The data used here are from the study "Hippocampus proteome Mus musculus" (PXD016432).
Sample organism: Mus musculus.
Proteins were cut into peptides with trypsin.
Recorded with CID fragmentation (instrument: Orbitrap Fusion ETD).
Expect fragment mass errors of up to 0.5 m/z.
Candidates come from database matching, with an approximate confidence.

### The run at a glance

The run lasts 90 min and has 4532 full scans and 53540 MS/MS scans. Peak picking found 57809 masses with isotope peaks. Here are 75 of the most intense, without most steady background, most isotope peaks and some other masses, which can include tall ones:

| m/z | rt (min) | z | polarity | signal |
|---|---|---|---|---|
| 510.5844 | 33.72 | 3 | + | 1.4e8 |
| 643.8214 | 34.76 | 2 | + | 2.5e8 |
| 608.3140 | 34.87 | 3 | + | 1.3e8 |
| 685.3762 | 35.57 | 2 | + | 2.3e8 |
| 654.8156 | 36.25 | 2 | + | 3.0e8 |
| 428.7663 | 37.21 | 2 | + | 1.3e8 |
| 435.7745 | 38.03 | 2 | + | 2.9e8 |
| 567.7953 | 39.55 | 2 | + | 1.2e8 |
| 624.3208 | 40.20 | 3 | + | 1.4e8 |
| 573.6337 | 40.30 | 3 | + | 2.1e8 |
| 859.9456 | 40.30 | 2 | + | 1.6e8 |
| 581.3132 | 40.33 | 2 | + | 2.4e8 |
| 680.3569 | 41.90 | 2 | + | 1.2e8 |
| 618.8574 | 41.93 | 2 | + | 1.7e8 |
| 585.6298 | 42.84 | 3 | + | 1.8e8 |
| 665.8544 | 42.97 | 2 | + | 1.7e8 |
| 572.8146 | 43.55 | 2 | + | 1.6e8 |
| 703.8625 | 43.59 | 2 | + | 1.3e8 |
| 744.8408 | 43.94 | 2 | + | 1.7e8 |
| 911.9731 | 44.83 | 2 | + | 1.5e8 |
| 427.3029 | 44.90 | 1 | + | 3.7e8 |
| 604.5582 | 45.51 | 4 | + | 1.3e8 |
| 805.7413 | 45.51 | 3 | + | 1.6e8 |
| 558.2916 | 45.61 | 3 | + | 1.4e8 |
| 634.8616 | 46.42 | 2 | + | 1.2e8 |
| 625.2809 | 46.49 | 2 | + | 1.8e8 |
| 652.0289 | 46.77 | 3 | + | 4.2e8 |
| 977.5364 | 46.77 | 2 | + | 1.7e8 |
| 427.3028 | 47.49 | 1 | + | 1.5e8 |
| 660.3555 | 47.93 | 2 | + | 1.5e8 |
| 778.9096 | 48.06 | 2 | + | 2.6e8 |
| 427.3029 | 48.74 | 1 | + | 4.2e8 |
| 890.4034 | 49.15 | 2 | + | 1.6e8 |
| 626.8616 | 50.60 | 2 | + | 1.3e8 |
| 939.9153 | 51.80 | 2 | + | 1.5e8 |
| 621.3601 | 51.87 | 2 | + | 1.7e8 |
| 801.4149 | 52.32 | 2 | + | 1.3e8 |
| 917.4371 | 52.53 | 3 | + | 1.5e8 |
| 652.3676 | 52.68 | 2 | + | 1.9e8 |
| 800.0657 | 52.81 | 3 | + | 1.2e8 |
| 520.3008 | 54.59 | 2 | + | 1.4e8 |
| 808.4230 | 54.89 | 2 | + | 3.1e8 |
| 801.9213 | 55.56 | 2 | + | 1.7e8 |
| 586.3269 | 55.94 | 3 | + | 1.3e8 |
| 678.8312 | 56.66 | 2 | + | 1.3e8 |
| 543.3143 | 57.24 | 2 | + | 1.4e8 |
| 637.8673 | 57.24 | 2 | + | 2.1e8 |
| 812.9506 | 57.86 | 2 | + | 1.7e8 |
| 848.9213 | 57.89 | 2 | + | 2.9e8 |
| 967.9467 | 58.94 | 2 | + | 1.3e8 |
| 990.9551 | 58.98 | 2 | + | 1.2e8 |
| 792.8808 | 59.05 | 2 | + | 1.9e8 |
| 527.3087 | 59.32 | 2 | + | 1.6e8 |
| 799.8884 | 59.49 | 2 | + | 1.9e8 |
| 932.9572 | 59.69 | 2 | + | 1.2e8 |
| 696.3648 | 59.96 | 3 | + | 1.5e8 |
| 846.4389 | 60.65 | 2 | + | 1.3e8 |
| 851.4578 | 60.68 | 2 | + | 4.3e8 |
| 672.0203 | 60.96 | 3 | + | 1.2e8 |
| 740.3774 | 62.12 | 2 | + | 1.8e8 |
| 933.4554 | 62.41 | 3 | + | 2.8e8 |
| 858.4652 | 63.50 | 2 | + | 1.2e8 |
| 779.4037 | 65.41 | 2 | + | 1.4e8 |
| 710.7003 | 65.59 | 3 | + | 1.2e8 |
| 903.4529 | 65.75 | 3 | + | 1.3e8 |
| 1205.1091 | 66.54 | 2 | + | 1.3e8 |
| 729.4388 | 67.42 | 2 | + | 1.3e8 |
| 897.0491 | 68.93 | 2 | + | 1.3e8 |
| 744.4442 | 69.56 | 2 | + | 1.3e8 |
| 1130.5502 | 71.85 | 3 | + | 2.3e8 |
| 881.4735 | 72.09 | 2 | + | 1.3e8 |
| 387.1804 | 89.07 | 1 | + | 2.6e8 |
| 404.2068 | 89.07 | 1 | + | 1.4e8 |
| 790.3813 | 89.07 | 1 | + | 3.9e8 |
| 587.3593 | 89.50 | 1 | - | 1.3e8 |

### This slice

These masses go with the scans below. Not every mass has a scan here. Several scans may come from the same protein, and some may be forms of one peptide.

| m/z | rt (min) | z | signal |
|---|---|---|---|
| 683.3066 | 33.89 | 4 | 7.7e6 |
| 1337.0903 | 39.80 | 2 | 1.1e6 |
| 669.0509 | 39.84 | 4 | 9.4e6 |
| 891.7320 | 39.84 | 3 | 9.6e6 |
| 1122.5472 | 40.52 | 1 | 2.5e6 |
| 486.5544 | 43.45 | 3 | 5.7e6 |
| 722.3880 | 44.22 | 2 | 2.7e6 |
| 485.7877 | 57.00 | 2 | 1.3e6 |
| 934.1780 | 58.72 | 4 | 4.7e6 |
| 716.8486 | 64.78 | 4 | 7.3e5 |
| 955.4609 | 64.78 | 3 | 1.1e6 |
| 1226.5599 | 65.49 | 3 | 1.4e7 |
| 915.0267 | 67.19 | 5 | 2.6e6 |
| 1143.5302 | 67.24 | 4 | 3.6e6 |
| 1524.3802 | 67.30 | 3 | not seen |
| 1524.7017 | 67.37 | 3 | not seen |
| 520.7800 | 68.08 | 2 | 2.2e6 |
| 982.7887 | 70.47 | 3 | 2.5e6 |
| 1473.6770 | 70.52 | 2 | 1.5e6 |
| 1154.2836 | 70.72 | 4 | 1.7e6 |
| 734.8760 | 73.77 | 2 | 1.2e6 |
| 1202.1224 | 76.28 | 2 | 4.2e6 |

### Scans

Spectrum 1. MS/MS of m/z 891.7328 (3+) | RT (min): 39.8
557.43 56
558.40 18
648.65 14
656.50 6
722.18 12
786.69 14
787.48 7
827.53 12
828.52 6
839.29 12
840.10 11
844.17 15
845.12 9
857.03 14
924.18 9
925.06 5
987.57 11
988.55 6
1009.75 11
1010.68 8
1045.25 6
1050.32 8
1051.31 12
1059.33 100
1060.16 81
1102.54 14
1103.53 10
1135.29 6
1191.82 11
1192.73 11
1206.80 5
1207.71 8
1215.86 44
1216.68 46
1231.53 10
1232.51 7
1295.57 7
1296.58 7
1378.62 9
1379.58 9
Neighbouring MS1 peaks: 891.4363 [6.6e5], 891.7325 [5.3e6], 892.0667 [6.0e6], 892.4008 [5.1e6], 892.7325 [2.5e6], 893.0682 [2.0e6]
Candidate peptides: {"YKDSAQKDDMIFEDC(+57.02)GNVPSEPK": "90%"}
Labelled peaks: {"557.43": "y5", "558.40": "y5 13C", "648.65": "b11(2+)", "656.50": "y6", "722.18": "b12(2+)", "786.69": "b13(2+)", "827.53": "y8", "828.52": "y8 13C", "844.17": "b14(2+)", "924.18": "b15(2+)", "987.57": "y9", "988.55": "y9 13C", "1009.75": "b17(2+)", "1051.31": "b9", "1059.33": "b18(2+)", "1102.54": "y10", "1103.53": "y10 13C", "1191.82": "y21(2+)", "1206.80": "b21-H2O(2+)", "1215.86": "b21(2+)", "1231.53": "y11", "1232.51": "y11 13C", "1295.57": "b11", "1296.58": "b11 13C", "1378.62": "y12", "1379.58": "y12 13C"}

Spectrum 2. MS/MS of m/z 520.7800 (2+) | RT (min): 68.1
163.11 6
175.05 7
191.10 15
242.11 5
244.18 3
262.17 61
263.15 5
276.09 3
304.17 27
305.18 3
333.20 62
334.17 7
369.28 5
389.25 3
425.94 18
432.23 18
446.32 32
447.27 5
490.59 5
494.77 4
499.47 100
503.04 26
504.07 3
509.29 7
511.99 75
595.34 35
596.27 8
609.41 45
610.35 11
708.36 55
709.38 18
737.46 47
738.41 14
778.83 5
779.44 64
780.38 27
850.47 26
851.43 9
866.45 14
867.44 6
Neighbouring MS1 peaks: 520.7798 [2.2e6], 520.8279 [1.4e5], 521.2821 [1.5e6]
Candidate peptides: {"(+43.01)-FIQYLASR": "90%"}
Labelled peaks: {"163.11": "a1", "175.05": "y1", "191.10": "b1", "244.18": "y2-H2O", "262.17": "y2", "276.09": "a2", "304.17": "b2", "333.20": "y3", "369.28": "y6(2+)", "425.94": "y7(2+)", "432.23": "b3", "446.32": "y4", "447.27": "y4 13C", "511.99": "precursor-H2O(2+)", "595.34": "b4", "596.27": "b4 13C", "609.41": "y5", "610.35": "y5 13C", "708.36": "b5", "709.38": "b5 13C", "737.46": "y6", "738.41": "y6 13C", "779.44": "b6", "780.38": "b6 13C", "850.47": "y7", "851.43": "y7 13C", "866.45": "b7", "867.44": "b7 13C"}

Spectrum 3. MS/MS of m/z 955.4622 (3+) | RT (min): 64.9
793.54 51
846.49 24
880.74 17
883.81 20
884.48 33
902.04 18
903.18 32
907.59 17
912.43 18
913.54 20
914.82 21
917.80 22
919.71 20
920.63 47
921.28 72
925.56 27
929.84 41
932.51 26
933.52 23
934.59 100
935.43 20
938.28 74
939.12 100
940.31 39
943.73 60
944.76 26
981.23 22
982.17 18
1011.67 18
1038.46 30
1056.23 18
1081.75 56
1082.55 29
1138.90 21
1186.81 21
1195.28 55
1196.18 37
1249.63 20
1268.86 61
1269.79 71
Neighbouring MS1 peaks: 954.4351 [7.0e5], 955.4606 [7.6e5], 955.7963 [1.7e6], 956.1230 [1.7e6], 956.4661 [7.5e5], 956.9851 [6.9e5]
Candidate peptides: {"NTLFNLSNFLDKSGSHGYDMSTFIR": "90%"}
Labelled peaks: {"793.54": "y14(2+)", "907.59": "y16(2+)", "981.23": "y17(2+)", "1038.46": "y18(2+)", "1056.23": "b19(2+)", "1081.75": "y19(2+)", "1195.28": "y21(2+)", "1268.86": "y22(2+)"}

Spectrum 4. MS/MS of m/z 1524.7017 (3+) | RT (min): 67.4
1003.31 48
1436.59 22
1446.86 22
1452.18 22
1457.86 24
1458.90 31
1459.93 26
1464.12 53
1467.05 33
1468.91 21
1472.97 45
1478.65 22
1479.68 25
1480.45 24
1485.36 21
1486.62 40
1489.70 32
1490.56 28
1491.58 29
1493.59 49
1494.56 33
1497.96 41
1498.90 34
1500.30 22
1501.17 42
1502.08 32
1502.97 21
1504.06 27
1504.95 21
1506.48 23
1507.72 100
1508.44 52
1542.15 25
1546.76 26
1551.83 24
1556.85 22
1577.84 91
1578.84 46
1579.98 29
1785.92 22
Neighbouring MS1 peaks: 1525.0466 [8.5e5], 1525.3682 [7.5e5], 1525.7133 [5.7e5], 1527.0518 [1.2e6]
Candidate peptides: not identified

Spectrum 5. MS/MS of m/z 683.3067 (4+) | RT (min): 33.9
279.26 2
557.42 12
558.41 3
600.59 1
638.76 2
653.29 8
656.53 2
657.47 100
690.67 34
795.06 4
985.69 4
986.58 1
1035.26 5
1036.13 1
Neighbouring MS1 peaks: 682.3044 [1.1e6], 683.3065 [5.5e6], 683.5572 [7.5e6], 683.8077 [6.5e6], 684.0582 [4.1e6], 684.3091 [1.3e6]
Candidate peptides: {"(+57.02)-YKDSAQKDDMIFEDC(+57.02)GNVPSEPK": "20%", "YKDSAQKDDM(+57.02)IFEDC(+57.02)GNVPSEPK": "5%"}
Labelled peaks for the leading candidate: {"279.26": "y5(2+)", "557.42": "y5", "558.41": "y5 13C", "656.53": "y6", "795.06": "y21(3+)"}

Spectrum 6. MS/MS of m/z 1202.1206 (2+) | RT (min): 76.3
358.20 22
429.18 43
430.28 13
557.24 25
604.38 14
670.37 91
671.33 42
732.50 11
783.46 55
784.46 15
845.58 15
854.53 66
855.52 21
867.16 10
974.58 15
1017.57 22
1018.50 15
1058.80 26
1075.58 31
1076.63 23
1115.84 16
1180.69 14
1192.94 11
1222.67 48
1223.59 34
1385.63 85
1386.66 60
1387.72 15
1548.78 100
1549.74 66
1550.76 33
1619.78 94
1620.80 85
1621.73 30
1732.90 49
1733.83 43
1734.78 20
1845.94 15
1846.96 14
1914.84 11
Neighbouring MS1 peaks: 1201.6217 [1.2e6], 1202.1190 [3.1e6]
Candidate peptides: {"(+43.01)-MIAAQLLAYYFTELKDDQVK": "75%"}
Labelled peaks: {"604.38": "y5", "732.50": "y6", "784.46": "b7", "845.58": "y7", "855.52": "b8", "867.16": "y14(2+)", "974.58": "y8", "1058.80": "y18(2+)", "1075.58": "y9", "1076.63": "y9 13C", "1192.94": "precursor-H2O(2+)", "1222.67": "y10", "1223.59": "y10 13C", "1385.63": "y11", "1386.66": "y11 13C", "1548.78": "y12", "1549.74": "y12 13C", "1619.78": "y13", "1620.80": "y13 13C", "1732.90": "y14", "1733.83": "y14 13C", "1845.94": "y15", "1846.96": "y15 13C", "1914.84": "b16"}

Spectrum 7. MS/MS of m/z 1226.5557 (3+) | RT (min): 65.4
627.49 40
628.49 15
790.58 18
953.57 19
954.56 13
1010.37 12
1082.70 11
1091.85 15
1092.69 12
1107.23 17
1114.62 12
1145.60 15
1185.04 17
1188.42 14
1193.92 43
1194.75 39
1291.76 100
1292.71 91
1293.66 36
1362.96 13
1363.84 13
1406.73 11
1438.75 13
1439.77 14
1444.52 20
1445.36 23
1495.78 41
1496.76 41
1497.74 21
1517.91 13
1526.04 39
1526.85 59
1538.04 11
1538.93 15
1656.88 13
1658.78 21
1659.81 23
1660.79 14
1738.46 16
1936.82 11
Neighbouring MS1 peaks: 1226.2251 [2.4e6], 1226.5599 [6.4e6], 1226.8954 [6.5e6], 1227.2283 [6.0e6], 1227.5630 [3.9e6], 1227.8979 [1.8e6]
Candidate peptides: {"DEDKDKVGN(+0.98)IEYFGMGGYYGFPLQYYPYYGK": "45%", "DEDKDKVGNIEYFGMGGYYGFPLQ(+0.98)YYPYYGK": "10%"}
Labelled peaks for the leading candidate: {"627.49": "y5", "628.49": "y5 13C", "790.58": "y6", "953.57": "y7", "954.56": "y7 13C", "1010.37": "b18(2+)", "1091.85": "b19(2+)", "1107.23": "y28(3+)", "1145.60": "y29(3+)", "1185.04": "b21-H2O(2+)", "1188.42": "y30(3+)", "1193.92": "b21(2+)", "1291.76": "y10", "1292.71": "y10 13C", "1438.75": "y11", "1439.77": "y11 13C", "1444.52": "b25(2+)", "1495.78": "y12", "1496.76": "y12 13C", "1526.04": "b26(2+)", "1658.78": "y13", "1659.81": "y28(2+)"}

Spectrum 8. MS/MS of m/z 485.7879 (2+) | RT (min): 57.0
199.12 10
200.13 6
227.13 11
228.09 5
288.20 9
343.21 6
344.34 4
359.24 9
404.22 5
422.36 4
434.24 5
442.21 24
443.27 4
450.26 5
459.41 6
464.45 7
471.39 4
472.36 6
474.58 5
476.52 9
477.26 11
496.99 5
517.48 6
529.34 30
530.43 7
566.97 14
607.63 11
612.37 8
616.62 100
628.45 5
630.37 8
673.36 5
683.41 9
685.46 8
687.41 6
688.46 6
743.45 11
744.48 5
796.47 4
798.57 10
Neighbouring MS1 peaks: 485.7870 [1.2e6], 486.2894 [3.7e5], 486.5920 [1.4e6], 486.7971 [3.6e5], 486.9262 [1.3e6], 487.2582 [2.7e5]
Candidate peptides: {"(+43.01)-ELGVGLALR": "90%"}
Labelled peaks: {"288.20": "y2", "343.21": "b3", "359.24": "y3", "442.21": "b4", "443.27": "b4 13C", "472.36": "y4", "529.34": "y5", "530.43": "y5 13C", "612.37": "b6", "628.45": "y6", "683.41": "b7", "685.46": "y7", "796.47": "b8", "798.57": "y8"}

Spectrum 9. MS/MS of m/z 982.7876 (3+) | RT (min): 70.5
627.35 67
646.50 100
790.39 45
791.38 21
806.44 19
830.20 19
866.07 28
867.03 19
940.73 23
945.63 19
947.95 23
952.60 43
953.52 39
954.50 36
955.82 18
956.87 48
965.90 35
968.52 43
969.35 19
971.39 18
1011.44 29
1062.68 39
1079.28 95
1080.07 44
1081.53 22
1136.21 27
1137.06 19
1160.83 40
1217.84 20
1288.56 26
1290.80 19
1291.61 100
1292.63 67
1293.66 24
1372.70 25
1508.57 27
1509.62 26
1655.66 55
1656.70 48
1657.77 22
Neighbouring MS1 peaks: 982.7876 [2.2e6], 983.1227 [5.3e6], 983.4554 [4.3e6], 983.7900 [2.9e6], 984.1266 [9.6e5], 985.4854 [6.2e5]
Candidate peptides: {"VGNIEYFGMGGYYGFPLQYYPYYGK": "90%"}
Labelled peaks: {"627.35": "y5", "646.50": "y10(2+)", "790.39": "y6", "791.38": "y6 13C", "806.44": "b7-NH3", "830.20": "y13(2+)", "968.52": "y16(2+)", "1011.44": "b9", "1062.68": "y18(2+)", "1079.28": "b19(2+)", "1081.53": "y8", "1136.21": "y19(2+)", "1160.83": "b20(2+)", "1217.84": "y20(2+)", "1288.56": "b12", "1290.80": "b22(2+)", "1291.61": "y10", "1292.63": "y10 13C", "1508.57": "b14", "1509.62": "b14 13C", "1655.66": "b15", "1656.70": "b15 13C"}

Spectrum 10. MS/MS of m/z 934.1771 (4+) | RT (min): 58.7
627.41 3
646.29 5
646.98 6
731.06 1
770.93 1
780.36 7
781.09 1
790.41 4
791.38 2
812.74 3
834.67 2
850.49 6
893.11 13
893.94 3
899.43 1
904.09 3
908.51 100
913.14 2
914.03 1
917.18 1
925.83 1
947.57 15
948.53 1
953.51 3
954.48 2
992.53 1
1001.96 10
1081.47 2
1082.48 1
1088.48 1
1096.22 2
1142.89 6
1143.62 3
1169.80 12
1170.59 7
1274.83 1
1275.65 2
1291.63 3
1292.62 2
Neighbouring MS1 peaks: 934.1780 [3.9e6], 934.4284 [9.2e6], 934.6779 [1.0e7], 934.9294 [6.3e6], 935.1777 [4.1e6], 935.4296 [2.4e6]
Candidate peptides: no confident match

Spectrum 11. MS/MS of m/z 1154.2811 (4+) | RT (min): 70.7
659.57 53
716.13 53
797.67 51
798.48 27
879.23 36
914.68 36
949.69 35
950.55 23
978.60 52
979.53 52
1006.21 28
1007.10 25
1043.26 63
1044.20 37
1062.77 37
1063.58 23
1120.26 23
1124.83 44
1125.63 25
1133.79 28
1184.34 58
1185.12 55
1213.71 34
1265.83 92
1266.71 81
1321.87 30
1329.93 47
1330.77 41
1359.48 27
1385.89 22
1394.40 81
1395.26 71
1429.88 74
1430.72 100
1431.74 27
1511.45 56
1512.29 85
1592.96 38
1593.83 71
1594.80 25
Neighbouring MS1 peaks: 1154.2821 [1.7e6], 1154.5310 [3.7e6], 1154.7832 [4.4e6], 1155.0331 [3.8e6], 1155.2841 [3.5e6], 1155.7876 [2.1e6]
Candidate peptides: {"(+43.01)-RHPYFYAPELLYYAEQYNEILTQC(+57.02)C(+57.02)AEADKESC(+57.02)LTPK": "25%"}
Labelled peaks: {"659.57": "b10(2+)", "716.13": "b11(2+)", "797.67": "b12(2+)", "879.23": "b13(2+)", "914.68": "b14(2+)", "949.69": "y16(2+)", "978.60": "b7", "1006.21": "y17(2+)", "1043.26": "b16(2+)", "1062.77": "y18(2+)", "1124.83": "b17(2+)", "1184.34": "y20(2+)", "1265.83": "y21(2+)", "1329.93": "y22(2+)", "1359.48": "b21(2+)", "1394.40": "y23(2+)", "1429.88": "y24(2+)", "1430.72": "b11", "1431.74": "b11 13C", "1511.45": "y25(2+)", "1592.96": "y26(2+)", "1593.83": "b12", "1594.80": "b12 13C"}

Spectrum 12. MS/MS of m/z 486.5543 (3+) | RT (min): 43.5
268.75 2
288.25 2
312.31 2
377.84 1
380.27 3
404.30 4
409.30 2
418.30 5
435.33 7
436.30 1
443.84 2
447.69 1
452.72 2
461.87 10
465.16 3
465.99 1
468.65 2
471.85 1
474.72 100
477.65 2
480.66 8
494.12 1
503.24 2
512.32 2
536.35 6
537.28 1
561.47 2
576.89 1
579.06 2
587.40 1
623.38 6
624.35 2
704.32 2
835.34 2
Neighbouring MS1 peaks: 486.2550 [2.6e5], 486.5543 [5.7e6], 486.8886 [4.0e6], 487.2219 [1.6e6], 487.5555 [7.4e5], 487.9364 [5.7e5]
Candidate peptides: {"SGSHGYDMSTFIR": "90%"}
Labelled peaks: {"288.25": "y2", "312.31": "y5(2+)", "452.72": "b9-H2O(2+)", "461.87": "b9(2+)", "480.66": "precursor-H2O(3+)", "503.24": "b10-H2O(2+)", "536.35": "y4", "537.28": "y4 13C", "623.38": "y5", "624.35": "y5 13C", "704.32": "b7", "835.34": "b8"}

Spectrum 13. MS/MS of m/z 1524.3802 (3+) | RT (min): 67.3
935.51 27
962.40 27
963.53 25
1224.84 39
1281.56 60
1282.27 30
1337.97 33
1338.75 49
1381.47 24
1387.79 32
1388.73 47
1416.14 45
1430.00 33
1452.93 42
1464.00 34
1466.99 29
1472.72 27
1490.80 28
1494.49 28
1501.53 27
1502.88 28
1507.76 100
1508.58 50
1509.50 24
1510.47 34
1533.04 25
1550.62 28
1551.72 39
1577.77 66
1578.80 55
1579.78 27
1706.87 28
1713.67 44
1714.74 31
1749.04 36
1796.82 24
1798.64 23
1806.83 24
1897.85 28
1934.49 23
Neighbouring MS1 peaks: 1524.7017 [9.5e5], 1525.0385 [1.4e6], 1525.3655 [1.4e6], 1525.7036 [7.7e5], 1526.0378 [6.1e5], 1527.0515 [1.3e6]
Candidate peptides: {"RHPYFYAPELLYYAEQYNEILTQC(+57.02)C(+57.02)AEADKESC(+57.02)LTPK": "90%"}
Labelled peaks: {"935.51": "b7", "962.40": "y8", "1224.84": "b19(2+)", "1281.56": "b20(2+)", "1337.97": "b21(2+)", "1387.79": "b11 or b22(2+)", "1430.00": "y24(2+)", "1550.62": "b12", "1713.67": "b13", "1714.74": "b13 13C", "1796.82": "y15", "1897.85": "y16"}

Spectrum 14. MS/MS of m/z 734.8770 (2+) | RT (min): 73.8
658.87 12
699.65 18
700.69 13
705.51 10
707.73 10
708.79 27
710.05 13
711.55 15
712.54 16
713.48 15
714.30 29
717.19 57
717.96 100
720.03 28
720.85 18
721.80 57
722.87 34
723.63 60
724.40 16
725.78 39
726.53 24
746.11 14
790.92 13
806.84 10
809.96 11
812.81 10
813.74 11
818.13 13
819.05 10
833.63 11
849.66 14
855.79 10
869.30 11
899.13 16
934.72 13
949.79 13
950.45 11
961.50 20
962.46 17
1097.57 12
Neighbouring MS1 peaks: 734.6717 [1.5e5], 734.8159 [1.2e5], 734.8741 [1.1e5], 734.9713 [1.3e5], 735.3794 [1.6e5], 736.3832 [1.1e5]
Candidate peptides: {"(+43.01)-NTLFNLSNFLDK": "25%"}
Labelled peaks: {"725.78": "precursor-H2O(2+)", "746.11": "b6", "950.45": "y8"}

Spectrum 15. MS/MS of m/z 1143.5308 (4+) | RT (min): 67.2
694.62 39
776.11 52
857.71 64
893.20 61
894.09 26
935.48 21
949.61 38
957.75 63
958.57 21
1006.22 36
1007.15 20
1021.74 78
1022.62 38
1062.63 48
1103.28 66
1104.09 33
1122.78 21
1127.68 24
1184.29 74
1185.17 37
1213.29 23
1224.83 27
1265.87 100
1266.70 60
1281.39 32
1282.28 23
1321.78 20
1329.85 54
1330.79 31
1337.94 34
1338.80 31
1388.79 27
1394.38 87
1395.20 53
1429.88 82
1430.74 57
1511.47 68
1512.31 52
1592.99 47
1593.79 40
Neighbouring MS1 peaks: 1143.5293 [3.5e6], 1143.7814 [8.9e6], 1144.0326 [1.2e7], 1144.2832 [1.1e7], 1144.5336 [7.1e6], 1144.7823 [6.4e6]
The same neutral mass as scan 13, in a different charge state and at about the same time. The peaks in common include that scan's b7, b19(2+), b20(2+), b21(2+) and y24(2+).
Candidate peptides: {"RHPYFYAPELLYYAEQYNEILTQC(+57.02)C(+57.02)AEADKESC(+57.02)LTPK": "90%"}
Labelled peaks: {"694.62": "b11(2+)", "776.11": "b12(2+)", "857.71": "b13(2+)", "893.20": "b14(2+)", "935.48": "b7", "949.61": "y16(2+)", "957.75": "b15(2+)", "1021.74": "b16(2+)", "1062.63": "y18(2+)", "1103.28": "b17(2+)", "1184.29": "y20(2+)", "1213.29": "y30(3+)", "1224.83": "b19(2+)", "1265.87": "y21(2+)", "1281.39": "b20(2+)", "1329.85": "y22(2+)", "1337.94": "b21(2+)", "1394.38": "y23(2+) or y34(3+)", "1429.88": "y24(2+)", "1511.47": "y25(2+)", "1592.99": "y26(2+)"}

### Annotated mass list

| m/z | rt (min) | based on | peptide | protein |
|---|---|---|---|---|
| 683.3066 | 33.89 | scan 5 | (+57.02)-YKDSAQKDDMIFEDC(+57.02)GNVPSEPK (only a guess) | Atp1b1, if the peptide is right |
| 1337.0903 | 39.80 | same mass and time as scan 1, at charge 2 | YKDSAQKDDMIFEDC(+57.02)GNVPSEPK | Atp1b1 |
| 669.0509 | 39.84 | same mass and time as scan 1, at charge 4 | YKDSAQKDDMIFEDC(+57.02)GNVPSEPK | Atp1b1 |
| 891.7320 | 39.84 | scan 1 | YKDSAQKDDMIFEDC(+57.02)GNVPSEPK | Atp1b1 |
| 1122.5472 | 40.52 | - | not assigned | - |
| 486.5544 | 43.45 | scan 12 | SGSHGYDMSTFIR | Snap91 |
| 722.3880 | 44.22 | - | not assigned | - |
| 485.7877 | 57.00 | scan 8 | (+43.01)-ELGVGLALR | Fabp5 |
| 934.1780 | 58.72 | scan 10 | not assigned | - |
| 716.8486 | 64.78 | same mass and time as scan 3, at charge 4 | NTLFNLSNFLDKSGSHGYDMSTFIR | Snap91 |
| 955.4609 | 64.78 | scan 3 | NTLFNLSNFLDKSGSHGYDMSTFIR | Snap91 |
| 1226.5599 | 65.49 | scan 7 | DEDKDKVGN(+0.98)IEYFGMGGYYGFPLQYYPYYGK (only a guess) | Atp1b1, if the peptide is right |
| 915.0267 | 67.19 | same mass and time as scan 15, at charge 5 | RHPYFYAPELLYYAEQYNEILTQC(+57.02)C(+57.02)AEADKESC(+57.02)LTPK | Alb |
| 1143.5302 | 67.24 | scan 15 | RHPYFYAPELLYYAEQYNEILTQC(+57.02)C(+57.02)AEADKESC(+57.02)LTPK | Alb |
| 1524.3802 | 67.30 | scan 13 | RHPYFYAPELLYYAEQYNEILTQC(+57.02)C(+57.02)AEADKESC(+57.02)LTPK | Alb |
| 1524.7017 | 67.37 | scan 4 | not assigned | - |
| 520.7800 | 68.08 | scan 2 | (+43.01)-FIQYLASR | Snap91 (or a close relative) |
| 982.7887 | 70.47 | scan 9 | VGNIEYFGMGGYYGFPLQYYPYYGK | Atp1b1 |
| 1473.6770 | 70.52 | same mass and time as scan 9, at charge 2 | VGNIEYFGMGGYYGFPLQYYPYYGK | Atp1b1 |
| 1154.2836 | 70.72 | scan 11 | (+43.01)-RHPYFYAPELLYYAEQYNEILTQC(+57.02)C(+57.02)AEADKESC(+57.02)LTPK (only a guess) | Alb, if the peptide is right |
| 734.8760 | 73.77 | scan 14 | (+43.01)-NTLFNLSNFLDK (only a guess) | Snap91 (or a close relative), if the peptide is right |
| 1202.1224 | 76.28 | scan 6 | (+43.01)-MIAAQLLAYYFTELKDDQVK (uncertain) | Hk1 (or a close relative), if the peptide is right |

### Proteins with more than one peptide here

- Scans 1 and 9: 2 peptides of Sodium/potassium-transporting ATPase subunit beta-1 (Atp1b1, P14094). These scans cover residues 112-134 and 225-249 of its 304 residues. Scans 5 and 7 may belong here too.
- Scans 2, 3 and 12: 3 peptides of Clathrin coat assembly protein AP180 (Snap91, Q61548). These scans cover residues 93-125 of its 901 residues. 1 of the peptides could also come from a close relative. Scan 14 may belong here too.